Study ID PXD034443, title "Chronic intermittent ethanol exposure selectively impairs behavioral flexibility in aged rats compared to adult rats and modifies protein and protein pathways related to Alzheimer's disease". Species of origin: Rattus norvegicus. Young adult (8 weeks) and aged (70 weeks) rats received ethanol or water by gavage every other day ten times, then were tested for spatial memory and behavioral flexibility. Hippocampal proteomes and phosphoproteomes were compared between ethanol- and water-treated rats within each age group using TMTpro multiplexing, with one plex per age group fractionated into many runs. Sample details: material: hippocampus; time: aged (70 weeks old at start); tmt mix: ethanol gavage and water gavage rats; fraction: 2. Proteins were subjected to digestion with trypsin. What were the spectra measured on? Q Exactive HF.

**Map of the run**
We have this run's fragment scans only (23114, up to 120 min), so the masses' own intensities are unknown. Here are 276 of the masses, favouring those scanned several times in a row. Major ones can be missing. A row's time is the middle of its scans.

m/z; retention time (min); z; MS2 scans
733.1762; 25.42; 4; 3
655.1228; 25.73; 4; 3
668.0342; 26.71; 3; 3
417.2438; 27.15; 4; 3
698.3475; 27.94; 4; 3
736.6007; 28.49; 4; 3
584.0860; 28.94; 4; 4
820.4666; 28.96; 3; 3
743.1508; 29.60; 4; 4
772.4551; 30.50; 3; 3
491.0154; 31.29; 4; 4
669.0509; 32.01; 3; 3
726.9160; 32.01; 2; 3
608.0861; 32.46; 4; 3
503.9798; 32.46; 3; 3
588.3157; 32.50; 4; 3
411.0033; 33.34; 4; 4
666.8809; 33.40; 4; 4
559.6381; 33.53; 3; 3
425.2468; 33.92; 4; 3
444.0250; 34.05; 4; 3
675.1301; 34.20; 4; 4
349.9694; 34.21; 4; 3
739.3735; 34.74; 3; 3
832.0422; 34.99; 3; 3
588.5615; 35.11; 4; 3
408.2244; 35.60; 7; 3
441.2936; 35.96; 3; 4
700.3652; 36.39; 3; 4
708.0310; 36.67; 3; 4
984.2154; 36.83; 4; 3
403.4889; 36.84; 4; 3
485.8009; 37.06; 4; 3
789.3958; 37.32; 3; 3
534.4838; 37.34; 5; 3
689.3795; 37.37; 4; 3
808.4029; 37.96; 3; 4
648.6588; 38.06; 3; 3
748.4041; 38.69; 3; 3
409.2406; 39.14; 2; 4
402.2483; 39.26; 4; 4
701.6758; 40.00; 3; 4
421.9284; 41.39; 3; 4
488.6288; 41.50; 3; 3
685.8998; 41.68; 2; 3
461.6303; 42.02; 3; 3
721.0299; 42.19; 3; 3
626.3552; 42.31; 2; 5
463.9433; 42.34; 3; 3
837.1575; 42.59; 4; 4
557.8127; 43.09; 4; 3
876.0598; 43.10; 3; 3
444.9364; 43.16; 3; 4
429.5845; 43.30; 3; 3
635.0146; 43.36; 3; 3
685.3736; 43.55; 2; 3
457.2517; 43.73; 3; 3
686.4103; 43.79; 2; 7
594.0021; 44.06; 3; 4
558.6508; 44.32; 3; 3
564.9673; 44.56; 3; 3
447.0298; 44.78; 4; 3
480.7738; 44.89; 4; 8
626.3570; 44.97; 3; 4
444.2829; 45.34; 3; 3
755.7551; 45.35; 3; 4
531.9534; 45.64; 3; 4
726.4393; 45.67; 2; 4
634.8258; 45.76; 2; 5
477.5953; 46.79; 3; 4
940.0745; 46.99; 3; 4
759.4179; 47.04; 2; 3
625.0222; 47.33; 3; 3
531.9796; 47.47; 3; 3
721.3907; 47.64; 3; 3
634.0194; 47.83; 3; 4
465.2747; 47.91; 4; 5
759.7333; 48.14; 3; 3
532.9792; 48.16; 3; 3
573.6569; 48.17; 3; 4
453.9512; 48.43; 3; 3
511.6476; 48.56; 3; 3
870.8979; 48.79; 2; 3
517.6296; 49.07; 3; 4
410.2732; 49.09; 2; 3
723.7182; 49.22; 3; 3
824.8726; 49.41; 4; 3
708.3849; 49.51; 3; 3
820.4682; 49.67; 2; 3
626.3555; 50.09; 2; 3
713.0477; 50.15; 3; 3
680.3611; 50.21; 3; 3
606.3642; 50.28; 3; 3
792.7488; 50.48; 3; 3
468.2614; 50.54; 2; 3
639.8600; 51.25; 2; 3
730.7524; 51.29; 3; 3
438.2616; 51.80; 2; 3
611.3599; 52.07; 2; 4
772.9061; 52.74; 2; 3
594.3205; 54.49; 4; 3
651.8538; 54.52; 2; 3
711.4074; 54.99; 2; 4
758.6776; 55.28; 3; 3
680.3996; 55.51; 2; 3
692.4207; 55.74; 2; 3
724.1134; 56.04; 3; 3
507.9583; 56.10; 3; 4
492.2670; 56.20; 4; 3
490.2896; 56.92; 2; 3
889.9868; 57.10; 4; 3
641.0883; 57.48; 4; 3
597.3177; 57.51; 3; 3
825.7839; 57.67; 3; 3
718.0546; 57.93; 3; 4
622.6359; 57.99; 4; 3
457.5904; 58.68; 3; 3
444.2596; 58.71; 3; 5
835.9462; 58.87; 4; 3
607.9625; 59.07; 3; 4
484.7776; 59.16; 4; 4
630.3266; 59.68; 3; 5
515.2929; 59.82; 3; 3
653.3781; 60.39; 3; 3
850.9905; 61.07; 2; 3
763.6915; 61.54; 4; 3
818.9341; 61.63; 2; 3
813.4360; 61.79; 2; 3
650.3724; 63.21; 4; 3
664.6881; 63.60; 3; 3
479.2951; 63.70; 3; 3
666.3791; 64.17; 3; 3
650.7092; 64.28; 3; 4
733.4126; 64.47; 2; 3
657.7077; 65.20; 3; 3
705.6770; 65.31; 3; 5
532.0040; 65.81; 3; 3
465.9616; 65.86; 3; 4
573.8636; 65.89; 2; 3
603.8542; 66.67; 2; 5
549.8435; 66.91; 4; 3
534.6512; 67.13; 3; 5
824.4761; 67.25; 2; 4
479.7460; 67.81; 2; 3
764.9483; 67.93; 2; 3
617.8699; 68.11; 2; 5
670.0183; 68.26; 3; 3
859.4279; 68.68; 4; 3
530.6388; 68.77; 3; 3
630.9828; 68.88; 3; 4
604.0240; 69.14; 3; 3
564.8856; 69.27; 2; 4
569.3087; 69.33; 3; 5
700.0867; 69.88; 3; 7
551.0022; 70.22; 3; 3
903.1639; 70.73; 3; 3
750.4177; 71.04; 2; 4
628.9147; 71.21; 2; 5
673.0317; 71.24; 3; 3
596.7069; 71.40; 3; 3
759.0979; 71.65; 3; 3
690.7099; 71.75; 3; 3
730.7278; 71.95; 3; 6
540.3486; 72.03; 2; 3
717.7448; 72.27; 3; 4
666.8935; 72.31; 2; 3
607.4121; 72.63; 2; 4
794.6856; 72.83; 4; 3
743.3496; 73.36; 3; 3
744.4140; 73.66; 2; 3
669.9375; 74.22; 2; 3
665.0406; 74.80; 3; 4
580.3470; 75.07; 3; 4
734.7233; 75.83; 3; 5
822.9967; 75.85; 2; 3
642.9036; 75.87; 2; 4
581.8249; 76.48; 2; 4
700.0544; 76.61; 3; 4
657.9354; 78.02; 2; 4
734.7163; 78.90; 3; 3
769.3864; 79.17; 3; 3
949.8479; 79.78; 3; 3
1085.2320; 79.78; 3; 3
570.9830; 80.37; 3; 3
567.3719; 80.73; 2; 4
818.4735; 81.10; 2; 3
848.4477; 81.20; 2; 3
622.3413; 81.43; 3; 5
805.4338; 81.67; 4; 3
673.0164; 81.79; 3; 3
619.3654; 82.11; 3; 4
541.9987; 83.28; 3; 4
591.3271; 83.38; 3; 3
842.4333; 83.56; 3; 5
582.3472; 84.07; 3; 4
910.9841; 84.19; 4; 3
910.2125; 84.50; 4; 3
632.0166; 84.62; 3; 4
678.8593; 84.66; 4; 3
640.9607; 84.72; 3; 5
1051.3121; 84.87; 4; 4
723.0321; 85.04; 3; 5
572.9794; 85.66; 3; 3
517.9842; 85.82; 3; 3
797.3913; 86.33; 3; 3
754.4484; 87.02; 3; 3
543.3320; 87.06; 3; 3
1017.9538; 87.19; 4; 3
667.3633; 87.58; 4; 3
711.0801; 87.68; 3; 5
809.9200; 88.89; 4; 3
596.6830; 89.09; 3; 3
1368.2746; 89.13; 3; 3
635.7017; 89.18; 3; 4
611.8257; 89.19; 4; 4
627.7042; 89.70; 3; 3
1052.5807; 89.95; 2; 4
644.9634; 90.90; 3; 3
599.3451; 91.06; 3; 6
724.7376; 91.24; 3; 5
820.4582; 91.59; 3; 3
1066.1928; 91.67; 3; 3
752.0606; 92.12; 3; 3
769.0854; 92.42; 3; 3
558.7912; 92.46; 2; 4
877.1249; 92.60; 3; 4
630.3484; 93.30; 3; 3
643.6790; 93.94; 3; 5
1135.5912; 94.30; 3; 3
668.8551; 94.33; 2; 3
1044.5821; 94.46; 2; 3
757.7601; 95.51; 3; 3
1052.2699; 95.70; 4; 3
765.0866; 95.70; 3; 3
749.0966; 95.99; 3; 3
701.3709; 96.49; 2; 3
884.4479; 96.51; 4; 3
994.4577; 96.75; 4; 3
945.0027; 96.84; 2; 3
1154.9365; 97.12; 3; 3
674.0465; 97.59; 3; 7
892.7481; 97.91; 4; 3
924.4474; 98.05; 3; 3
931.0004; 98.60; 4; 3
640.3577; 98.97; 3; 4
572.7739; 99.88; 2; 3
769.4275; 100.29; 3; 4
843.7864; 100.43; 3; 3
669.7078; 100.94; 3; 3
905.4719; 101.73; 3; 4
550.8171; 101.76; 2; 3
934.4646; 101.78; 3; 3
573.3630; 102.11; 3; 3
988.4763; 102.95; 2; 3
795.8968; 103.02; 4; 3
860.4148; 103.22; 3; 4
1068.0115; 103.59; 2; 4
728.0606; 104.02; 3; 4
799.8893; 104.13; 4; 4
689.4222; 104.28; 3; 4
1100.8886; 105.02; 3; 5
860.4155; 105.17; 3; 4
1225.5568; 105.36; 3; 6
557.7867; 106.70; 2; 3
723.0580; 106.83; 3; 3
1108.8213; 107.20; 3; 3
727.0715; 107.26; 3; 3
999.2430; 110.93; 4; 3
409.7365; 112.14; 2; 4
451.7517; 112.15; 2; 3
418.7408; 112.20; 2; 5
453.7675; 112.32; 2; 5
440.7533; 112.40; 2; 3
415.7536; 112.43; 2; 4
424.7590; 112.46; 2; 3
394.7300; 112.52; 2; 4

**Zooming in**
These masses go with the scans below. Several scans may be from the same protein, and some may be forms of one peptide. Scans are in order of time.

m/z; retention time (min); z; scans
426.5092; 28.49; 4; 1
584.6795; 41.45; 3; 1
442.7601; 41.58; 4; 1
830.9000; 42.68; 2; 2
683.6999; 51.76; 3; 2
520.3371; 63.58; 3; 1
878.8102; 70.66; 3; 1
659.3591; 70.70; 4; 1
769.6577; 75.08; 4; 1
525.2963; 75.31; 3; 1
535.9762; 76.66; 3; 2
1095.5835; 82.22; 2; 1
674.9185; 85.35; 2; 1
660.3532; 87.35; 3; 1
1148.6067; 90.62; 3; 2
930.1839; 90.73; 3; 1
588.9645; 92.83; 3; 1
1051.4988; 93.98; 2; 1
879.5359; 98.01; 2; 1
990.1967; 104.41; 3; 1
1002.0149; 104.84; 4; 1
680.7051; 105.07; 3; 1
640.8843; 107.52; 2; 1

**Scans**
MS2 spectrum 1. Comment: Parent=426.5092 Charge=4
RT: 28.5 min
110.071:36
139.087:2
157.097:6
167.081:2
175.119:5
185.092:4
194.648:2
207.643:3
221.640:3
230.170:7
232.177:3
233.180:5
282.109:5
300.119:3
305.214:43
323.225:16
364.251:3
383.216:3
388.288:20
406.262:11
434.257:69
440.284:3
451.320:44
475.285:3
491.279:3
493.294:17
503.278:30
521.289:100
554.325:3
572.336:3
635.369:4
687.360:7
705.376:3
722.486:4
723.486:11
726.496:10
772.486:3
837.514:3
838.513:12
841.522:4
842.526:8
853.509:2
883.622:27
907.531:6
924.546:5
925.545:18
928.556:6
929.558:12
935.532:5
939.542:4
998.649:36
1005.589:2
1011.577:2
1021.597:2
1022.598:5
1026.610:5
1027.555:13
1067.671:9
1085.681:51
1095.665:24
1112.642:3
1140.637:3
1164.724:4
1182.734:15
Annotated peaks:
  451.320 y1 +K(+304.21)
  883.622 y2 +K(+304.21)
  998.649 y3 +D
  1085.681 y4 +S
  1182.734 y5 +P
  434.257 b1 +(+304.21)-E
  521.289 b2 +S
  705.376 b4 +PS
  1067.671 y4-18
  1164.724 y5-18
  503.278 b2-18
  687.360 b4-18
  406.262 a1
  493.294 a2
  157.097 SP-28 internal
  167.081 SP-18 internal
  185.092 SP internal
  282.109 PSD-18 internal
  300.119 PSD internal
  635.369 SDK(+304.21) internal
  305.214 tag ion
Proposed peptide: (+304.21)-ESPSDK(+304.21)K(+304.21) 0.99
Source protein: Matrin-3 (Matr3, P43244)

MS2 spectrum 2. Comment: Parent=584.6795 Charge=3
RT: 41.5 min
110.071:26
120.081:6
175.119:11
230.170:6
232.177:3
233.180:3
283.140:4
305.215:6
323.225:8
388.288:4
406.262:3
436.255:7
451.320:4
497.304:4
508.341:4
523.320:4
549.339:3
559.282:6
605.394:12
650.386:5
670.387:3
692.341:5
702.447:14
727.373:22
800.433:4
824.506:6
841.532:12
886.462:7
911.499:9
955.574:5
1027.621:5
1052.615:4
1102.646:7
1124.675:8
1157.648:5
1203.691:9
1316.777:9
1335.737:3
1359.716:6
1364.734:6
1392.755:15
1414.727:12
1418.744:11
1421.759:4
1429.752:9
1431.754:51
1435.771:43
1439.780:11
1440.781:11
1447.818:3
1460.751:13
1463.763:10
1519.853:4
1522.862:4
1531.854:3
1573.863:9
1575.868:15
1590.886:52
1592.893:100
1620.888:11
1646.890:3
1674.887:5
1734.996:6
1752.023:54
Annotated peaks:
  175.119 y1 +R
  841.532 y4 +PHK(+304.21)
  955.574 y5 +N
  1102.646 y6 +F
  1203.691 y7 +T
  1316.777 y8 +L
  436.255 b1 +(+304.21)-M
  549.339 b2 +L
  650.386 b3 +T
  911.499 b5 +FN
  824.506 y4-17
  1752.023 parent
  110.071 imm(H)
  120.081 imm(F)
  305.215 tag ion
Proposed peptide: (+304.21)-MLTFNPHK(+304.21)R 0.99
Source protein: Mitogen-activated protein kinase 1 (Mapk1, P63086)

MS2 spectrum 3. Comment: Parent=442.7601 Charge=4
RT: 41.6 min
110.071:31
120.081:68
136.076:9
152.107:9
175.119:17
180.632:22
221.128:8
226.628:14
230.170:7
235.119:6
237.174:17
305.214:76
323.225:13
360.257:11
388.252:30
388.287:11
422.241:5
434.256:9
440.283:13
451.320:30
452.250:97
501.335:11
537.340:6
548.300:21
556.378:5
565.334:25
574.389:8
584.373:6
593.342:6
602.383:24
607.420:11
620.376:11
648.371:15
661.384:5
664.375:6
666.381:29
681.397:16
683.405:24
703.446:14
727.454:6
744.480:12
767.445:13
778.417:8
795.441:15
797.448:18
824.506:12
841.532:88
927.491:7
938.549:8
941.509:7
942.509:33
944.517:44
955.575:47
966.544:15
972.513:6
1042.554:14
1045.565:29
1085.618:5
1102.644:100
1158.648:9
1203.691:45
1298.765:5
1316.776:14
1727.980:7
Relative to scan 2, the neutral mass is about 15.99 Da heavier. Shared peaks include scan 2's y1, y4, y5, y6, y7 and y8. Moved by the same mass: scan 2's b1 to 452.250, b2 to 565.334, b3 to 666.381, b5 to 927.491.
Annotated peaks:
  175.119 y1 +R
  607.420 y2 +K(+304.21)
  744.480 y3 +H
  841.532 y4 +P
  955.575 y5 +N
  1102.644 y6 +F
  1203.691 y7 +T
  1316.776 y8 +L
  452.250 b1 +(+304.21)-M(+15.99)
  565.334 b2 +L
  666.381 b3 +T
  927.491 b5 +FN
  727.454 y3-17
  824.506 y4-17
  938.549 y5-17
  1085.618 y6-17
  593.342 y7-18(2+)
  1298.765 y8-18
  501.335 b2-64
  602.383 b3-64
  648.371 b3-18
  795.441 b4-18
  537.340 a2
  235.119 PH internal
  110.071 imm(H)
  120.081 imm(F)
  305.214 tag ion
Proposed peptide: (+304.21)-M(+15.99)LTFNPHK(+304.21)R 0.99
Source protein: Mitogen-activated protein kinase 1 (Mapk1, P63086)

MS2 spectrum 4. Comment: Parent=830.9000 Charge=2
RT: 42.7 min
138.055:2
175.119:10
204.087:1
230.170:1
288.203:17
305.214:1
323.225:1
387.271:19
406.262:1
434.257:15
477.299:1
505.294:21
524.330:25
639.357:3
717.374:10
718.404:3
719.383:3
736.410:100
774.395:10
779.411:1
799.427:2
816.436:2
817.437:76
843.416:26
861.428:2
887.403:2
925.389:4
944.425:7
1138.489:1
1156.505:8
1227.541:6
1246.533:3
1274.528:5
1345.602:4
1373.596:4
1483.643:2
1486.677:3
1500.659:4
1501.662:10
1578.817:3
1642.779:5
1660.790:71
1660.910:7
Annotated peaks:
  175.119 y1 +R
  288.203 y2 +L
  387.271 y3 +V
  524.330 y4 +H
  639.357 y5 +D
  736.410 y6 +P
  887.403 y7 +C(+47.98)
  944.425 y8 +G
  1156.505 y10 +PD
  1227.541 y11 +A
  434.257 b1 +(+304.21)-E
  505.294 b2 +A
  717.374 b4 +PD
  774.395 b5 +G
  925.389 b6 +C(+47.98)
  1274.528 b9 +PDH
  1373.596 b10 +V
  1486.677 b11 +L
  718.404 y6-18
  719.383 y6-17
  1138.489 y10-18
  406.262 a1
  477.299 a2
  1246.533 a9
  1345.602 a10
  1660.790 parent
  305.214 tag ion
Proposed peptide: (+304.21)-EAPDGC(+47.98)PDHVLR 0.90
Source protein: Neurochondrin (Ncdn, O35095)

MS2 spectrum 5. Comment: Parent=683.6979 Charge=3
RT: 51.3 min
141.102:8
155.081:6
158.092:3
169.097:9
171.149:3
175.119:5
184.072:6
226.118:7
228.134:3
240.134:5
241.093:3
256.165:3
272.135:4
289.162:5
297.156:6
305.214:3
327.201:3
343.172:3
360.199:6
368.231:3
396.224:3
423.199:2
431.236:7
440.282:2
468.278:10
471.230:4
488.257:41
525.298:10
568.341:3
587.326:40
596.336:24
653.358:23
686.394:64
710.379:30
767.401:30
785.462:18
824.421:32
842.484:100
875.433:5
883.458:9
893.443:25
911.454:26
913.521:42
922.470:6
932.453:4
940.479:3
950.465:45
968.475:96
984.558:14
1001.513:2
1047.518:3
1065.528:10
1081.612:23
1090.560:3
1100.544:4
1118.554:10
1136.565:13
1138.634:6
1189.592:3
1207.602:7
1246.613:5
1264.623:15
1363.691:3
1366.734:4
Annotated peaks:
  175.119 y1 +R
  289.162 y3 +GG
  360.199 y4 +A
  431.236 y5 +A
  488.257 y6 +G
  587.326 y7 +V
  686.394 y8 +V
  785.462 y9 +V
  842.484 y10 +G
  913.521 y11 +A
  984.558 y12 +A
  1081.612 y13 +P
  1138.634 y14 +G
  468.278 b1 +(+304.21)-Y
  525.298 b2 +G
  596.336 b3 +A
  653.358 b4 +G
  710.379 b5 +G
  767.401 b6 +G
  824.421 b7 +G
  911.454 b8 +S
  968.475 b9 +G
  1065.528 b10 +P
  1136.565 b11 +A
  1207.602 b12 +A
  1264.623 b13 +G
  1363.691 b14 +V
  158.092 y1-17
  272.135 y3-17
  343.172 y4-17
  471.230 y6-17
  893.443 b8-18
  950.465 b9-18
  1047.518 b10-18
  1118.554 b11-18
  1189.592 b12-18
  1246.613 b13-18
  440.282 a1
  568.341 a3
  883.458 a8
  940.479 a9
  141.102 PA-28 internal
  155.081 GP internal
  169.097 PA internal
  226.118 GPA internal
  228.134 AGV internal
  240.134 PAA internal
  256.165 GVV internal
  297.156 GPAA internal
  327.201 AGVV internal
  396.224 PAAGV internal
  305.214 tag ion
Proposed peptide: (+304.21)-YGAGGGGSGPAAGVVVGAAGGR 0.99
Source protein: Voltage-dependent P/Q-type calcium channel subunit alpha-1A (Cacna1a, P54282)

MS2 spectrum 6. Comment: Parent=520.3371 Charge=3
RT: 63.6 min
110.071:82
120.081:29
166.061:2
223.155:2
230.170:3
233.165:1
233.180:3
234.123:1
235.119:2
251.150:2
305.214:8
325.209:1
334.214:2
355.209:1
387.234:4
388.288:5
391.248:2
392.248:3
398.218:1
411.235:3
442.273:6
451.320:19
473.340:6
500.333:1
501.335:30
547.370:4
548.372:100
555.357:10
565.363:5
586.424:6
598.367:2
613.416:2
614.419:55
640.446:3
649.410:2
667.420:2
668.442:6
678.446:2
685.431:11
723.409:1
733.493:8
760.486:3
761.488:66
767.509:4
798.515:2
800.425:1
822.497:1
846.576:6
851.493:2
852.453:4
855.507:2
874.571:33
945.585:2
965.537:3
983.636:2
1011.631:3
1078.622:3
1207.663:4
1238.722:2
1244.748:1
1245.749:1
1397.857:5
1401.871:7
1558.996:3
Annotated peaks:
  451.320 y1 +K(+304.21)
  548.372 y2 +P
  685.431 y3 +H
  798.515 y4 +L
  945.585 y5 +F
  501.335 b2 +(+304.21)-PV
  614.419 b3 +I
  761.488 b4 +F
  874.571 b5 +L
  1011.631 b6 +H
  667.420 y3-18
  391.248 y4-17(2+)
  473.340 a2
  586.424 a3
  733.493 a4
  846.576 a5
  983.636 a6
  1558.996 parent
  223.155 LH-28 internal
  235.119 HP internal
  251.150 LH internal
  398.218 FLH internal
  110.071 imm(H)
  120.081 imm(F)
  305.214 tag ion
Proposed peptide: (+304.21)-PVIFLHPK(+304.21) 0.99
Source protein: Methylmalonyl CoA epimerase (Mcee, A0A8I6AMQ5)

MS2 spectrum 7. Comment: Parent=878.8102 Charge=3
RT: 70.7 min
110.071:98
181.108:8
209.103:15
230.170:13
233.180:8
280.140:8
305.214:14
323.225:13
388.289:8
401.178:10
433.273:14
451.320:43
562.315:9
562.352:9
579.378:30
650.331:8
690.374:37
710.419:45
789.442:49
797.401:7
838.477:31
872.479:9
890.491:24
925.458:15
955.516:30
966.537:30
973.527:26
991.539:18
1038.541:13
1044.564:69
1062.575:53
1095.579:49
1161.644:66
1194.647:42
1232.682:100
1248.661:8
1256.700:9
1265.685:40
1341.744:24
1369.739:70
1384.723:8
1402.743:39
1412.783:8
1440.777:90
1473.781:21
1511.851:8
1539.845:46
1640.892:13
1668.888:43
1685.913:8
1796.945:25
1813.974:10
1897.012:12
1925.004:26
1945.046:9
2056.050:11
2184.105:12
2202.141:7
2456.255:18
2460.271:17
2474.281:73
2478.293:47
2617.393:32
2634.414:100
Annotated peaks:
  451.320 y1 +K(+304.21)
  579.378 y2 +Q
  710.419 y3 +M
  838.477 y4 +Q
  966.537 y5 +Q
  1095.579 y6 +E
  1194.647 y7 +V
  1265.685 y8 +A
  1402.743 y9 +H
  1473.781 y10 +A
  1945.046 y15
  2202.141 y17 +EQ
  433.273 b1 +(+304.21)-Q
  562.315 b2 +E
  690.374 b3 +Q
  789.442 b4 +V
  890.491 b5 +T
  991.539 b6 +T
  1062.575 b7 +A
  1161.644 b8 +V
  1232.682 b9 +A
  1369.739 b10 +H
  1440.777 b11 +A
  1539.845 b12 +V
  1668.888 b13 +E
  1796.945 b14 +Q
  1925.004 b15 +Q
  2056.050 b16 +M
  2184.105 b17 +Q
  562.352 y2-17
  1248.661 y8-17
  1384.723 y9-18
  872.479 b5-18
  973.527 b6-18
  1044.564 b7-18
  1341.744 a10
  1412.783 a11
  1511.851 a12
  1640.892 a13
  1897.012 a15
  2634.414 parent
  181.108 AH-28 internal
  209.103 AH internal
  280.140 AHA internal
  110.071 imm(H)
  305.214 tag ion
Proposed peptide: (+304.21)-QEQVTTAVAHAVEQQMQK(+304.21) 0.99
Source protein: Calcium homeostasis endoplasmic reticulum protein (Cherp, D3ZAX5)

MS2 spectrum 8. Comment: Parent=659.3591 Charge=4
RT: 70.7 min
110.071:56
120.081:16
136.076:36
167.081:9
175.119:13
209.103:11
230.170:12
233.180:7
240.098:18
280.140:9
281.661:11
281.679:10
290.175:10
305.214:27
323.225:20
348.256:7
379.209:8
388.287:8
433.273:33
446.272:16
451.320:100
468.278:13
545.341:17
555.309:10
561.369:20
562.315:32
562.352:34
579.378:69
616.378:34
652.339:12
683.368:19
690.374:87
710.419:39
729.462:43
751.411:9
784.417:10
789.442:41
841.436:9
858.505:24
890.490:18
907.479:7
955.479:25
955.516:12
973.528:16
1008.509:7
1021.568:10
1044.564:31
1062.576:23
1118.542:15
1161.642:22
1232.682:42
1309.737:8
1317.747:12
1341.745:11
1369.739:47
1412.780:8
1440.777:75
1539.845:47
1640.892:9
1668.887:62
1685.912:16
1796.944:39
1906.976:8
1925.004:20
The same neutral mass as scan 7, at another charge and at about the same time. Recurring here: that scan's b11, b12, b13, b14, b15, y1, y2 and y3.
Annotated peaks:
  451.320 y1 +K(+304.21)
  579.378 y2 +Q
  710.419 y3 +M
  433.273 b1 +(+304.21)-Q
  562.315 b2 +E
  690.374 b3 +Q
  789.442 b4 +V
  890.490 b5 +T
  1062.576 b7 +TA
  1161.642 b8 +V
  1232.682 b9 +A
  1369.739 b10 +H
  1440.777 b11 +A
  1539.845 b12 +V
  1668.887 b13 +E
  1796.944 b14 +Q
  1925.004 b15 +Q
  561.369 y2-18
  562.352 y2-17
  281.679 y2-17(2+)
  973.528 b6-18
  1044.564 b7-18
  1341.745 a10
  1412.780 a11
  1640.892 a13
  209.103 AH internal
  280.140 AHA internal
  379.209 AVAH internal
  110.071 imm(H)
  305.214 tag ion
Proposed peptide: (+304.21)-QEQVTTAVAHAVEQQMQK(+304.21) 0.99
Source protein: Calcium homeostasis endoplasmic reticulum protein (Cherp, D3ZAX5)
Probably co-isolated: (+304.21)-YSQTGNYELAVALSR, charge 3, m/z 659.35; its peaks: y1 175.119, y4 446.272, y5 545.341, b2 555.309, y6 616.378, b3 683.368, y7 729.462, b4 784.417, b5 841.436, y8 858.505, b6 955.479, y9 1021.568, b7 1118.542

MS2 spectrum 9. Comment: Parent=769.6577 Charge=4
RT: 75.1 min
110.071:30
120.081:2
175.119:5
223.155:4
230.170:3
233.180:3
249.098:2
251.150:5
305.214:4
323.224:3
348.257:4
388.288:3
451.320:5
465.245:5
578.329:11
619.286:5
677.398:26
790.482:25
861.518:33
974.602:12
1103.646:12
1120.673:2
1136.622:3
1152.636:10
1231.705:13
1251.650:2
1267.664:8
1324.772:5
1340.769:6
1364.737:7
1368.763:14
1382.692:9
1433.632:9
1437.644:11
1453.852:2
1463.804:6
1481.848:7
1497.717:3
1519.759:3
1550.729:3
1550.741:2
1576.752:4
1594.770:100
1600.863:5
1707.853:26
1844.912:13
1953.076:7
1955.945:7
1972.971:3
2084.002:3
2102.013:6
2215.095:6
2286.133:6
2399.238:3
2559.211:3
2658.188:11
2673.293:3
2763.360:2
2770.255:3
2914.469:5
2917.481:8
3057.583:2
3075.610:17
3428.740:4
Annotated peaks:
  175.119 y1 +R
  619.286 y5
  1152.636 y7 +K(+304.21)T
  1267.664 y8 +D
  1382.692 y9 +D
  1497.717 y10 +D
  1594.770 y11 +P
  1707.853 y12 +L
  1844.912 y13 +H
  1972.971 y14 +Q
  2102.013 y15 +E
  2215.095 y16 +L
  2286.133 y17 +A
  2399.238 y18 +L
  465.245 b1 +(+304.21)-C(+57.02)
  578.329 b2 +I
  677.398 b3 +V
  790.482 b4 +L
  861.518 b5 +A
  974.602 b6 +L
  1103.646 b7 +E
  1231.705 b8 +Q
  1368.763 b9 +H
  1481.848 b10 +L
  1576.752 y11-18
  1955.945 y14-17
  2084.002 y15-18
  1340.769 a9
  1453.852 a10
  3075.610 parent
  223.155 HL-28 internal
  251.150 HL internal
  110.071 imm(H)
  305.214 tag ion
Proposed peptide: (+304.21)-C(+57.02)IVLALEQHLPDDDK(+304.21)TPMSER 0.99
Source protein: Voltage-dependent P/Q-type calcium channel subunit alpha-1A (Cacna1a, P54282)

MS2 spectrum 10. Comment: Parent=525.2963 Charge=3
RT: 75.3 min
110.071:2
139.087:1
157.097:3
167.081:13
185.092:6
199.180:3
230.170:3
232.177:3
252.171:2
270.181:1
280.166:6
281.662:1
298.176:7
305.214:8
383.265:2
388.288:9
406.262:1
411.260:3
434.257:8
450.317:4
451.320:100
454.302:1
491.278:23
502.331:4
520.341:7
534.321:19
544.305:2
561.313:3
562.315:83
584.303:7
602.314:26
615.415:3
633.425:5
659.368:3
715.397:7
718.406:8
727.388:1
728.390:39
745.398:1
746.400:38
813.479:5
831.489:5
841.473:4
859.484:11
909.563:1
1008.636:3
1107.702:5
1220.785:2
Annotated peaks:
  451.320 y1 +K(+304.21)
  602.314 y2 +C(+47.98)
  715.397 y3 +L
  434.257 b1 +(+304.21)-E
  491.278 b2 +G
  562.315 b3 +A
  659.368 b4 +P
  746.400 b5 +S
  859.484 b6 +L
  584.303 y2-18
  544.305 b3-18
  728.390 b5-18
  841.473 b6-18
  406.262 a1
  534.321 a3
  718.406 a5
  831.489 a6
  157.097 PS-28 internal
  167.081 PS-18 internal
  185.092 PS internal
  280.166 PSL-18 internal
  298.176 PSL internal
  411.260 PSLL internal
  305.214 tag ion
Proposed peptide: (+304.21)-EGAPSLLC(+47.98)K(+304.21) 0.90
Source protein: Neurochondrin (Ncdn, O35095)

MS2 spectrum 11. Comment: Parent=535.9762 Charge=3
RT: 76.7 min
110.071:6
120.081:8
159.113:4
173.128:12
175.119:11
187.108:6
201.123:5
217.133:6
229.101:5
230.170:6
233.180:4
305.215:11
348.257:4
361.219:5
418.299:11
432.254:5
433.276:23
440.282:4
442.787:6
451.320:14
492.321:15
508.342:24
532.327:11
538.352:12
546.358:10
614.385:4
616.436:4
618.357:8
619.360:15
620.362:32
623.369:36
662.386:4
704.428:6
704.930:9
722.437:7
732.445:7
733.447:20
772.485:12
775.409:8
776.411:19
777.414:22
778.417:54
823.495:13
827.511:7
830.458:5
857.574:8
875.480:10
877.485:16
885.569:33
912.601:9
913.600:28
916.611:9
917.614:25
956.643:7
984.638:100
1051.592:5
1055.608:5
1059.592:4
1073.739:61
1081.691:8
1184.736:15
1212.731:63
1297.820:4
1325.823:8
Annotated peaks:
  175.119 y1 +R
  361.219 y3 +SV
  432.254 y4 +A
  618.357 y6 +SV
  433.276 b1 +(+304.21)-Q
  546.358 b2 +I
  776.411 b4 +DD
  875.480 b5 +V
  305.215 tag ion
Proposed peptide: (+304.21)-QIDDVLSVASVR 0.90
Source protein: Aldo-keto reductase family 1 member A1 (Akr1a1, P51635)

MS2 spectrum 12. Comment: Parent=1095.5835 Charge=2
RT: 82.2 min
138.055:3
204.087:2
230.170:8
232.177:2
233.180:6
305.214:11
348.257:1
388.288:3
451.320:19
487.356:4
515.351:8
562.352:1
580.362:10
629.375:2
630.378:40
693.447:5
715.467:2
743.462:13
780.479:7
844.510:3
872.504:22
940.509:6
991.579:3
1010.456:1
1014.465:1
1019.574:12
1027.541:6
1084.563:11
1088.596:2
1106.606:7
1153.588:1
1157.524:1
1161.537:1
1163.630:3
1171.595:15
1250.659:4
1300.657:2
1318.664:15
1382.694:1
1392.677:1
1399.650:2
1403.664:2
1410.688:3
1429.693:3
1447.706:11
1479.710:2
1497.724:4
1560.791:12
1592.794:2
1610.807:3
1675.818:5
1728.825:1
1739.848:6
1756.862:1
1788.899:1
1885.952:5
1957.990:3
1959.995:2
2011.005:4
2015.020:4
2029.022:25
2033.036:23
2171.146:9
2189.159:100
Annotated peaks:
  451.320 y1 +K(+304.21)
  580.362 y2 +E
  693.447 y3 +L
  780.479 y4 +S
  940.509 y5 +C(+57.02)
  1027.541 y6 +S
  1084.563 y7 +G
  1171.595 y8 +S
  1318.664 y9 +F
  1447.706 y10 +E
  1560.791 y11 +I
  1675.818 y12 +D
  1788.899 y13 +L
  515.351 b2 +(+304.21)-PL
  630.378 b3 +D
  743.462 b4 +I
  872.504 b5 +E
  1019.574 b6 +F
  1106.606 b7 +S
  1163.630 b8 +G
  1250.659 b9 +S
  1410.688 b10 +C(+57.02)
  1497.724 b11 +S
  1610.807 b12 +L
  1739.848 b13 +E
  562.352 y2-18
  1153.588 y8-18
  1300.657 y9-18
  1429.693 y10-18
  1088.596 b7-18
  1392.677 b10-18
  1479.710 b11-18
  1592.794 b12-18
  487.356 a2
  715.467 a4
  844.510 a5
  991.579 a6
  1382.694 a10
  305.214 tag ion
Proposed peptide: (+304.21)-PLDIEFSGSC(+57.02)SLEK(+304.21) 0.99
Source protein: NADH dehydrogenase [ubiquinone] 1 alpha subcomplex subunit 10, mitochondrial (Ndufa10, Q561S0)

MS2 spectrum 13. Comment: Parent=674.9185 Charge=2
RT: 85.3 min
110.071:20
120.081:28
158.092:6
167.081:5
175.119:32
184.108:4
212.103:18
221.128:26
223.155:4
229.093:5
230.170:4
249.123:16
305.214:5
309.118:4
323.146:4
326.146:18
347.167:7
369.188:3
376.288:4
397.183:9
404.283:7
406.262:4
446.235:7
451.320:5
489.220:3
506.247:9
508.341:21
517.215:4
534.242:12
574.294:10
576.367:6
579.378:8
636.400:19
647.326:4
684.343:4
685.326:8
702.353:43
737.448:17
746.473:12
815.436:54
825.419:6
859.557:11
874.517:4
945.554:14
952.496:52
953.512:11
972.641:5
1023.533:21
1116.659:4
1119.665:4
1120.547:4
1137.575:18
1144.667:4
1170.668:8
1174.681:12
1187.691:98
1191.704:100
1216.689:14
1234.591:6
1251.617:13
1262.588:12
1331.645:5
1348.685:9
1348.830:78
Annotated peaks:
  175.119 y1 +R
  874.517 y8
  945.554 y9 +A
  404.283 b1 +(+304.21)-V
  576.367 b3 +AT
  746.473 b5 +LG
  859.557 b6 +L
  972.641 b7 +L
  158.092 y1-17
  376.288 a1
  1348.830 parent
  305.214 tag ion
Proposed peptide: (+304.21)-VATLGLLMAR 0.90
Source protein: Neurochondrin (Ncdn, O35095)

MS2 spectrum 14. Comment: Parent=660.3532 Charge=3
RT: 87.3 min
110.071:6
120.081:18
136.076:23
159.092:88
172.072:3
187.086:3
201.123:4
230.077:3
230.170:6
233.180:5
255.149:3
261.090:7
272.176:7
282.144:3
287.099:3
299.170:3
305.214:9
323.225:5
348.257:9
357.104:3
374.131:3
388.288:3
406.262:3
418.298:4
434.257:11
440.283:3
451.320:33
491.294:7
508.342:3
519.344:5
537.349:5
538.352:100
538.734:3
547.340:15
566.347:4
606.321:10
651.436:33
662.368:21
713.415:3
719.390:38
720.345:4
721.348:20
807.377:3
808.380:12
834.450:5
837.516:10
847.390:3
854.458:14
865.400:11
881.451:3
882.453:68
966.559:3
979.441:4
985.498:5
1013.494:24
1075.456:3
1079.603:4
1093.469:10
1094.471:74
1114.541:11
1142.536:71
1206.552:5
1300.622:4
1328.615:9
Annotated peaks:
  451.320 y1 +K(+304.21)
  538.352 y2 +S
  651.436 y3 +I
  837.516 y4 +W
  966.559 y5 +E
  434.257 b1 +(+304.21)-E
  547.340 b2 +L
  662.368 b3 +N(+0.98)
  719.390 b4 +G
  882.453 b5 +Y
  1013.494 b6 +M
  1142.536 b7 +E
  1328.615 b8 +W
  406.262 a1
  519.344 a2
  854.458 a5
  985.498 a6
  1114.541 a7
  1300.622 a8
  201.123 IS internal
  261.090 ME internal
  136.076 imm(Y)
  159.092 imm(W)
  305.214 tag ion
Proposed peptide: (+304.21)-ELN(+0.98)GYMEWISK(+304.21) 0.99
Source protein: Voltage-dependent P/Q-type calcium channel subunit alpha-1A (Cacna1a, P54282)

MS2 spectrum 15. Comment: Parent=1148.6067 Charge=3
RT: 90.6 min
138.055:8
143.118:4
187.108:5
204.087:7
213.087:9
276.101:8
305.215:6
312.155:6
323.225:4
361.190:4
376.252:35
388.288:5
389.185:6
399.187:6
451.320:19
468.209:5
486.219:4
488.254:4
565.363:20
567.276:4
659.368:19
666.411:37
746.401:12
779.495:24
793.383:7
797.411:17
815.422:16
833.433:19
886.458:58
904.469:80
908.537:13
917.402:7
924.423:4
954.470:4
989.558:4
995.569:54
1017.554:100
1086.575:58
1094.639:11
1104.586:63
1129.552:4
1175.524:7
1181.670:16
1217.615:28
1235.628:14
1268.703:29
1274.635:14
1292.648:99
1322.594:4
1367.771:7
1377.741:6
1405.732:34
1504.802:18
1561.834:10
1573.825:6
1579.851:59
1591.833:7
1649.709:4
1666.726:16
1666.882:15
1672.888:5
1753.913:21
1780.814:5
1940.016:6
Annotated peaks:
  451.320 y1 +K(+304.21)
  565.363 y2 +N
  666.411 y3 +T
  779.495 y4 +L
  908.537 y5 +E
  995.569 y6 +S
  1094.639 y7 +V
  1181.670 y8 +S
  1268.703 y9 +S
  1367.771 y10 +V
  1579.851 y12 +PD
  1666.882 y13 +S
  1753.913 y14 +S
  1940.016 y16 +SV
  376.252 b1 +(+304.21)-A
  659.368 b4 +PGE
  746.401 b5 +S
  833.433 b6 +S
  904.469 b7 +A
  1017.554 b8 +I
  1104.586 b9 +S
  1235.628 b10 +M
  1292.648 b11 +G
  1405.732 b12 +I
  1504.802 b13 +V
  1591.833 b14 +S
  1561.834 y12-18
  815.422 b6-18
  886.458 b7-18
  1086.575 b9-18
  1217.615 b10-18
  1274.635 b11-18
  1573.825 b14-18
  1672.888 b15-18
  989.558 a8
  1377.741 a12
  187.108 VS internal
  213.087 PD internal
  276.101 SMG internal
  312.155 PDV internal
  389.185 ISMG internal
  399.187 SPDV internal
  486.219 PDVSS internal
  305.215 tag ion
Proposed peptide: (+304.21)-APGESSAISMGIVSVSSPDVSSVSELTNK(+304.21) 0.99
Source protein: E3 ubiquitin-protein ligase (Hectd1, D3ZLS5)

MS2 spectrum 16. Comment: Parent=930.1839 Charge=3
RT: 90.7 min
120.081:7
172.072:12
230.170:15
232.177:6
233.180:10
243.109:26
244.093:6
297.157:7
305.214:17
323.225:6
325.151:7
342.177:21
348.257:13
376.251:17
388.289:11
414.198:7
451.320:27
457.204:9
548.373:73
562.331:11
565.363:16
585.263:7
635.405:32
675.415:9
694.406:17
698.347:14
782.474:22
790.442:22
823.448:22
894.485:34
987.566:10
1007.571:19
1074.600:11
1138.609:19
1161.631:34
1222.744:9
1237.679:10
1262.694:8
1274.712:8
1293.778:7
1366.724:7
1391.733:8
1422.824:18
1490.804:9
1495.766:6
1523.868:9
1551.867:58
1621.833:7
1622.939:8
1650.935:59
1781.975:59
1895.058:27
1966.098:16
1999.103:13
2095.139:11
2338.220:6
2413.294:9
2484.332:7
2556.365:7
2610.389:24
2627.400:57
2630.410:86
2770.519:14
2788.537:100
Annotated peaks:
  451.320 y1 +K(+304.21)
  565.363 y2 +N
  694.406 y3 +E
  823.448 y4 +E
  894.485 y5 +A
  1007.571 y6 +L
  1138.609 y7 +M
  1237.679 y8 +V
  1366.724 y9 +E
  1495.766 y10 +E
  1999.103 y12 +K(+304.21)A
  2413.294 y15 +WID
  376.251 b1 +(+304.21)-A
  562.331 b2 +W
  675.415 b3 +I
  790.442 b4 +D
  1222.744 b5 +K(+304.21)
  1293.778 b6 +A
  1422.824 b7 +E
  1551.867 b8 +E
  1650.935 b9 +V
  1781.975 b10 +M
  1895.058 b11 +L
  1966.098 b12 +A
  2095.139 b13 +E
  2338.220 b15 +EN
  348.257 a1
  1523.868 a8
  1622.939 a9
  2788.537 parent
  244.093 EN internal
  305.214 tag ion
Proposed peptide: (+304.21)-AWIDK(+304.21)AEEVMLAEENK(+304.21) 0.99
Source protein: Voltage-dependent R-type calcium channel subunit alpha-1E (Cacna1e, Q07652)

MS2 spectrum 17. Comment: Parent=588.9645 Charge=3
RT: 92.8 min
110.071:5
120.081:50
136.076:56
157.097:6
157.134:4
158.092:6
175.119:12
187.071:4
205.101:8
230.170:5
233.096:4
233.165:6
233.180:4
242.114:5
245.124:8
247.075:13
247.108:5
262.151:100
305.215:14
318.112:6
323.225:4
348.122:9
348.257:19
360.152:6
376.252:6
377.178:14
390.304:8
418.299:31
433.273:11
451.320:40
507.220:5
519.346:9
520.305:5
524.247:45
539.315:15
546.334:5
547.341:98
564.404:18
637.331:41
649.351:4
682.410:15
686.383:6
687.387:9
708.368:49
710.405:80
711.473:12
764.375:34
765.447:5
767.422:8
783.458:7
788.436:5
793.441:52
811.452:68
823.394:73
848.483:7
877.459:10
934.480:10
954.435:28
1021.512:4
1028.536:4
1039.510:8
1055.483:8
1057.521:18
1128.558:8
Annotated peaks:
  175.119 y1 +R
  262.151 y2 +S
  377.178 y3 +D
  524.247 y4 +F
  637.331 y5 +L
  708.368 y6 +A
  823.394 y7 +D
  954.435 y8 +M
  1055.483 y9 +T
  418.299 b1 +(+304.21)-L
  547.341 b2 +E
  710.405 b3 +Y
  811.452 b4 +T
  1057.521 b6 +MD
  1128.558 b7 +A
  158.092 y1-17
  245.124 y2-17
  360.152 y3-17
  507.220 y4-17
  793.441 b4-18
  1039.510 b6-18
  390.304 a1
  519.346 a2
  682.410 a3
  783.458 a4
  187.071 DA internal
  205.101 TM-28 internal
  233.096 TM internal
  247.075 MD internal
  318.112 MDA internal
  348.122 TMD internal
  120.081 imm(F)
  136.076 imm(Y)
  305.215 tag ion
Proposed peptide: (+304.21)-LEYTMDALFDSR 0.99
Source protein: Cadherin EGF LAG seven-pass G-type receptor 2 (Celsr2, A6HV01)

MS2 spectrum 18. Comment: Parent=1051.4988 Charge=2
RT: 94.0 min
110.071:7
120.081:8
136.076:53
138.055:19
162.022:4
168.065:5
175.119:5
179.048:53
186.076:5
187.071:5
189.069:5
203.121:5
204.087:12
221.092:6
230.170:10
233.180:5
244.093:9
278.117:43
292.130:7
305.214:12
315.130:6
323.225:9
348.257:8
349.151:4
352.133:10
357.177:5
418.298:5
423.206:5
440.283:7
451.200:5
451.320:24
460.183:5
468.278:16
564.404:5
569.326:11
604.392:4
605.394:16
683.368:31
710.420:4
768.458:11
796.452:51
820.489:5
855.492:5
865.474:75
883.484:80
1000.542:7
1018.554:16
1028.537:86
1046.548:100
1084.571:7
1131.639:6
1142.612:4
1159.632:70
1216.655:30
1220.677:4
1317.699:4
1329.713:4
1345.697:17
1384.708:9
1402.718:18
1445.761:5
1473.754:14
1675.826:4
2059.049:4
Annotated peaks:
  179.048 y1 +C(+57.02)
  278.117 y2 +V
  468.278 b1 +(+304.21)-Y
  569.326 b2 +T
  683.368 b3 +N
  796.452 b4 +L
  883.484 b5 +S
  1046.548 b6 +Y
  1159.632 b7 +I
  1216.655 b8 +G
  1345.697 b9 +E
  1402.718 b10 +G
  1473.754 b11 +A
  865.474 b5-18
  1028.537 b6-18
  1142.612 b7-17
  1384.708 b10-18
  1675.826 b13-18
  440.283 a1
  768.458 a4
  855.492 a5
  1018.554 a6
  1131.639 a7
  1317.699 a9
  1445.761 a11
  187.071 GE internal
  189.069 GM internal
  221.092 YG internal
  244.093 GEG internal
  292.130 GAY internal
  315.130 GEGA internal
  349.151 GAYG internal
  352.133 YGM internal
  357.177 IGEG internal
  451.200 YGMV internal
  136.076 imm(Y)
  305.214 tag ion
Proposed peptide: (+304.21)-YTNLSYIGEGAYGMVC(+57.02) 0.99
Source protein: Mitogen-activated protein kinase 1 (Mapk1, P63086)

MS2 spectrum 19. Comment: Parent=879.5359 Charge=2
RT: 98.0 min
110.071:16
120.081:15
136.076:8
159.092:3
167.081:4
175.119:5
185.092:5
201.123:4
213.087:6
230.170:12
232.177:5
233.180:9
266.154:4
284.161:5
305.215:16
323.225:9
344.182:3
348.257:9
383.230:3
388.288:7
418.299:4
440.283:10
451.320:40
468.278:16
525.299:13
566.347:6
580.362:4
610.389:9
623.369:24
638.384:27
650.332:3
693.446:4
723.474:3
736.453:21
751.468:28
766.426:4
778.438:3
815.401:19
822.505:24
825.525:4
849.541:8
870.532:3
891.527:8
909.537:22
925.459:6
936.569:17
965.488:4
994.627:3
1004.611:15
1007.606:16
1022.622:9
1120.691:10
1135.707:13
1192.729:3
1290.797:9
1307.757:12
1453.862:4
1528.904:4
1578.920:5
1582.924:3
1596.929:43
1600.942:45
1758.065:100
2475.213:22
Annotated peaks:
  451.320 y1 +K(+304.21)
  566.347 y2 +D
  623.369 y3 +G
  736.453 y4 +L
  849.541 y5 +I
  936.569 y6 +S
  1007.606 y7 +A
  1120.691 y8 +L
  1290.797 y10 +GL
  468.278 b1 +(+304.21)-Y
  525.299 b2 +G
  638.384 b3 +L
  751.468 b4 +L
  822.505 b5 +A
  909.537 b6 +S
  1022.622 b7 +I
  1135.707 b8 +L
  1192.729 b9 +G
  1307.757 b10 +D
  891.527 b6-18
  1004.611 b7-18
  440.283 a1
  610.389 a3
  723.474 a4
  994.627 a7
  870.532 parent-18(2+)
  1758.065 parent
  201.123 SI internal
  136.076 imm(Y)
  305.215 tag ion
Proposed peptide: (+304.21)-YGLLASILGDK(+304.21) 0.99
Source protein: NADH dehydrogenase [ubiquinone] 1 alpha subcomplex subunit 10, mitochondrial (Ndufa10, Q561S0)

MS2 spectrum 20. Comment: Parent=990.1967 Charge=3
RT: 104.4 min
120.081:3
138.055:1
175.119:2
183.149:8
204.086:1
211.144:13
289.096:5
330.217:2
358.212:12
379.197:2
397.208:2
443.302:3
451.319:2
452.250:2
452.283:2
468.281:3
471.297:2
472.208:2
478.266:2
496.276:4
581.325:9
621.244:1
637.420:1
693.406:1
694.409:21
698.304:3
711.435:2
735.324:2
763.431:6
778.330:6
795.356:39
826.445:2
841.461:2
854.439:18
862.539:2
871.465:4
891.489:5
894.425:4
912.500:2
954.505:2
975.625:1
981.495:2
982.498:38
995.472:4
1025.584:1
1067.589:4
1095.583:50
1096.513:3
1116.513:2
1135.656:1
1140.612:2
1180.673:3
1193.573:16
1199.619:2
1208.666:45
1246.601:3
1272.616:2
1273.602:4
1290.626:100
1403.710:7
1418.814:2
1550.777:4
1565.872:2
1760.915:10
Annotated peaks:
  175.119 y1 +R
  472.208 y3 +C(+57.02)H
  698.304 y5 +PE
  795.356 y6 +P
  894.425 y7 +V
  995.472 y8 +T
  1096.513 y9 +T
  1193.573 y10 +P
  1290.626 y11 +P
  1403.710 y12 +L
  1550.777 y13 +F
  1760.915 y15 +PL
  452.283 b1 +(+304.21)-F
  581.325 b2 +E
  694.409 b3 +L
  854.439 b4 +C(+57.02)
  982.498 b5 +Q
  1095.583 b6 +L
  1208.666 b7 +L
  1418.814 b9 +PL
  1565.872 b10 +F
  778.330 y6-17
  1272.616 y11-18
  1273.602 y11-17
  826.445 a4
  954.505 a5
  1067.589 a6
  1180.673 a7
  183.149 LP-28 internal
  211.144 LP internal
  289.096 C(+57.02)Q internal
  358.212 PLF internal
  397.208 PPTT internal
  471.297 LPLF internal
  496.276 PPTTV internal
  621.244 PPEC(+57.02)H internal
  120.081 imm(F)
Proposed peptide: (+304.21)-FELC(+57.02)QLLPLFLPPTTVPPEC(+57.02)HR 0.99
Source protein: Neurochondrin (Ncdn, O35095)

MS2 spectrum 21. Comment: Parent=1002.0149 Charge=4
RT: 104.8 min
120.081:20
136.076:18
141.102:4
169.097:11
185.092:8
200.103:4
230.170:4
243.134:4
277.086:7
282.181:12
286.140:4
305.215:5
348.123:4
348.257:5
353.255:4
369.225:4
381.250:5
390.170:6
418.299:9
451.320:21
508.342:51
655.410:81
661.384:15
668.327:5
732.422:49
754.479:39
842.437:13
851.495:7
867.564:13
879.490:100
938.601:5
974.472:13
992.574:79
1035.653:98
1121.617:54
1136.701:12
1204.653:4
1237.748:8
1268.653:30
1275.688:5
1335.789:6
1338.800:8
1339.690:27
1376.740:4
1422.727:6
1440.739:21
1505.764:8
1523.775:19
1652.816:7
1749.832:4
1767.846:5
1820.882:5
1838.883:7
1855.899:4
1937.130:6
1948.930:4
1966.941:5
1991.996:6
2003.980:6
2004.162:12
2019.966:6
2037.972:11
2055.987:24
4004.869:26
Annotated peaks:
  451.320 y1 +K(+304.21)
  508.342 y2 +G
  655.410 y3 +F
  754.479 y4 +V
  867.564 y5 +L
  938.601 y6 +A
  1035.653 y7 +P
  1136.701 y8 +T
  1237.748 y9 +T
  1338.800 y10 +T
  418.299 b1 +(+304.21)-I
  661.384 b3 +NE
  732.422 b4 +A
  879.490 b5 +F
  992.574 b6 +I
  1121.617 b7 +E
  1268.653 b8 +M(+15.99)
  1339.690 b9 +A
  1440.739 b10 +T
  2055.987 b16
  1204.653 b8-64
  1275.688 b9-64
  1376.740 b10-64
  1422.727 b10-18
  1523.775 b11-18
  1652.816 b12-18
  1767.846 b13-18
  1838.883 b14-18
  1966.941 b15-18
  1991.996 b16-64
  2037.972 b16-18
  851.495 a5
  141.102 PA-28 internal
  169.097 PA internal
  200.103 AQ internal
  243.134 IE internal
  277.086 EM(+15.99) internal
  282.181 PAL internal
  286.140 AVD internal
  348.123 EM(+15.99)A internal
  381.250 PALV internal
  390.170 IEM(+15.99) internal
  120.081 imm(F)
  136.076 imm(Y)
  305.215 tag ion
Proposed peptide: (+304.21)-INEAFIEM(+15.99)ATTEDAQAAVDYYTTTPALVFGK(+304.21) 0.99
Source protein: Matrin-3 (Matr3, P43244)

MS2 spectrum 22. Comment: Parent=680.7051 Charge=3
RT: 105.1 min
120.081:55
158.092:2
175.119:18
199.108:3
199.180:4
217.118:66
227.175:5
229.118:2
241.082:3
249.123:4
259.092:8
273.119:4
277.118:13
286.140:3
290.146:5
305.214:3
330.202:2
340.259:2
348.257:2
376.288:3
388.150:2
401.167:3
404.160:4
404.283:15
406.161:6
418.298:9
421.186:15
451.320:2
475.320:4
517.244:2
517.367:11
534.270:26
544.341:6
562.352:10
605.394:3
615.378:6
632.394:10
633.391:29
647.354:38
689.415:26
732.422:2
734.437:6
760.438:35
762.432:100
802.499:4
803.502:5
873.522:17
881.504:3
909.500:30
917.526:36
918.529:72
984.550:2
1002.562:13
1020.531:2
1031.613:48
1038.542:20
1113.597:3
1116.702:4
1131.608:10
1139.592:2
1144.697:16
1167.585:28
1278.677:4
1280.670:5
Annotated peaks:
  175.119 y1 +R
  290.146 y2 +D
  421.186 y3 +M
  534.270 y4 +L
  647.354 y5 +L
  760.438 y6 +L
  873.522 y7 +L
  1002.562 y8 +E
  1131.608 y9 +E
  1278.677 y10 +F
  418.298 b1 +(+304.21)-I
  475.320 b2 +G
  562.352 b3 +S
  633.391 b4 +A
  762.432 b5 +E
  909.500 b6 +F
  1038.542 b7 +E
  1167.585 b8 +E
  1280.670 b9 +L
  158.092 y1-17
  273.119 y2-17
  404.160 y3-17
  517.244 y4-17
  984.550 y8-18
  1113.597 y9-18
  544.341 b3-18
  615.378 b4-18
  1020.531 b7-18
  605.394 a4
  734.437 a5
  881.504 a6
  1139.592 a8
  199.180 LL-28 internal
  227.175 LL internal
  241.082 EE-18 internal
  249.123 EF-28 internal
  259.092 EE internal
  277.118 EF internal
  340.259 LLL internal
  388.150 EFE-18 internal
  406.161 EFE internal
  120.081 imm(F)
  305.214 tag ion
Proposed peptide: (+304.21)-IGSAEFEELLLLMDR 0.99
Source protein: G protein-coupled receptor associated sorting protein 2 (Gprasp2, D4A542)

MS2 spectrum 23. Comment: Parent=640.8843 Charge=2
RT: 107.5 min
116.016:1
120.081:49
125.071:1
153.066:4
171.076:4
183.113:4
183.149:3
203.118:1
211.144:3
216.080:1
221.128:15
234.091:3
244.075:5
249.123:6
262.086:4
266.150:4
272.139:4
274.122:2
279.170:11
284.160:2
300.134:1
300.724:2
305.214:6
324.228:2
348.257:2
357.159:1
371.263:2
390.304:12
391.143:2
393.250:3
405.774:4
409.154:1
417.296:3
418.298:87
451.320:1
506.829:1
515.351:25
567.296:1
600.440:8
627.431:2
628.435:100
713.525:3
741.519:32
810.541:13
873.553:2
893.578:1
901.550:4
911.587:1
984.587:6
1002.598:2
Annotated peaks:
  279.170 y2 +FL
  418.298 b1 +(+304.21)-I
  515.351 b2 +P
  628.435 b3 +I
  741.519 b4 +L
  901.550 b5 +C(+57.02)
  1002.598 b6 +T
  984.587 b6-18
  390.304 a1
  600.440 a3
  713.525 a4
  873.553 a5
  183.149 PI-28 internal
  211.144 PI internal
  221.128 TF-28 internal
  234.091 C(+57.02)T-28 internal
  244.075 C(+57.02)T-18 internal
  249.123 TF internal
  262.086 C(+57.02)T internal
  274.122 LC(+57.02) internal
  324.228 PIL internal
  391.143 C(+57.02)TF-18 internal
  409.154 C(+57.02)TF internal
  120.081 imm(F)
  305.214 tag ion
Proposed peptide: (+304.21)-IPILC(+57.02)TFL 0.98
Source protein: Neurochondrin (Ncdn, O35095)

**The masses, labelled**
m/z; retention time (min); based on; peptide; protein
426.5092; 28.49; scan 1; (+304.21)-ESPSDK(+304.21)K(+304.21); Matr3
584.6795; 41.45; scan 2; (+304.21)-MLTFNPHK(+304.21)R; Mapk1
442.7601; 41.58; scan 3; (+304.21)-M(+15.99)LTFNPHK(+304.21)R; Mapk1
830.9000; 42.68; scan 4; (+304.21)-EAPDGC(+47.98)PDHVLR; Ncdn
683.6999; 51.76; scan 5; (+304.21)-YGAGGGGSGPAAGVVVGAAGGR; Cacna1a
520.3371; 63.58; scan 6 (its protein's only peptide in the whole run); (+304.21)-PVIFLHPK(+304.21); Mcee (rests on one peptide)
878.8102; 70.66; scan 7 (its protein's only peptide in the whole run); (+304.21)-QEQVTTAVAHAVEQQMQK(+304.21); Cherp (rests on one peptide)
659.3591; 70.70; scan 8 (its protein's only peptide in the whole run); (+304.21)-QEQVTTAVAHAVEQQMQK(+304.21); Cherp (rests on one peptide)
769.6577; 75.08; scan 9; (+304.21)-C(+57.02)IVLALEQHLPDDDK(+304.21)TPMSER; Cacna1a
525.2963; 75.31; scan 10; (+304.21)-EGAPSLLC(+47.98)K(+304.21); Ncdn
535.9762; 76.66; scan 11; (+304.21)-QIDDVLSVASVR; Akr1a1
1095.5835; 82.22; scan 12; (+304.21)-PLDIEFSGSC(+57.02)SLEK(+304.21); Ndufa10
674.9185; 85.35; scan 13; (+304.21)-VATLGLLMAR; Ncdn
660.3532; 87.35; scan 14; (+304.21)-ELN(+0.98)GYMEWISK(+304.21); Cacna1a
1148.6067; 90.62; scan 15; (+304.21)-APGESSAISMGIVSVSSPDVSSVSELTNK(+304.21); Hectd1
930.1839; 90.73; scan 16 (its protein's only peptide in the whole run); (+304.21)-AWIDK(+304.21)AEEVMLAEENK(+304.21); Cacna1e (rests on one peptide)
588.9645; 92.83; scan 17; (+304.21)-LEYTMDALFDSR; Celsr2
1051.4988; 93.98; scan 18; (+304.21)-YTNLSYIGEGAYGMVC(+57.02); Mapk1
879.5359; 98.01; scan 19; (+304.21)-YGLLASILGDK(+304.21); Ndufa10
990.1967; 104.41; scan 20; (+304.21)-FELC(+57.02)QLLPLFLPPTTVPPEC(+57.02)HR; Ncdn
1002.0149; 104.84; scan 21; (+304.21)-INEAFIEM(+15.99)ATTEDAQAAVDYYTTTPALVFGK(+304.21); Matr3
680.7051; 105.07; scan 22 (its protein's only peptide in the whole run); (+304.21)-IGSAEFEELLLLMDR; Gprasp2 (rests on one peptide)
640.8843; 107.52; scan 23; (+304.21)-IPILC(+57.02)TFL; Ncdn

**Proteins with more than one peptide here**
- Scans 1 and 21: 2 peptides of Matrin-3 (Matr3, P43244). These scans cover residues 434-464 and 603-609 of its 845 residues.
- Scans 2, 3 and 18: 2 peptides of Mitogen-activated protein kinase 1 (Mapk1, P63086). These scans cover residues 23-38 and 291-299 of its 358 residues.
- Scans 4, 10, 13, 20 and 23: 5 peptides of Neurochondrin (Ncdn, O35095). These scans cover residues 93-104, 130-137, 238-259, 484-492 and 569-578 of its 729 residues.
- Scans 5, 9 and 14: 3 peptides of Voltage-dependent P/Q-type calcium channel subunit alpha-1A (Cacna1a, P54282). These scans cover residues 12-33, 114-134 and 390-400 of its 2212 residues.
- Scans 12 and 19: 2 peptides of NADH dehydrogenase [ubiquinone] 1 alpha subcomplex subunit 10, mitochondrial (Ndufa10, Q561S0). These scans cover residues 38-48 and 103-116 of its 355 residues.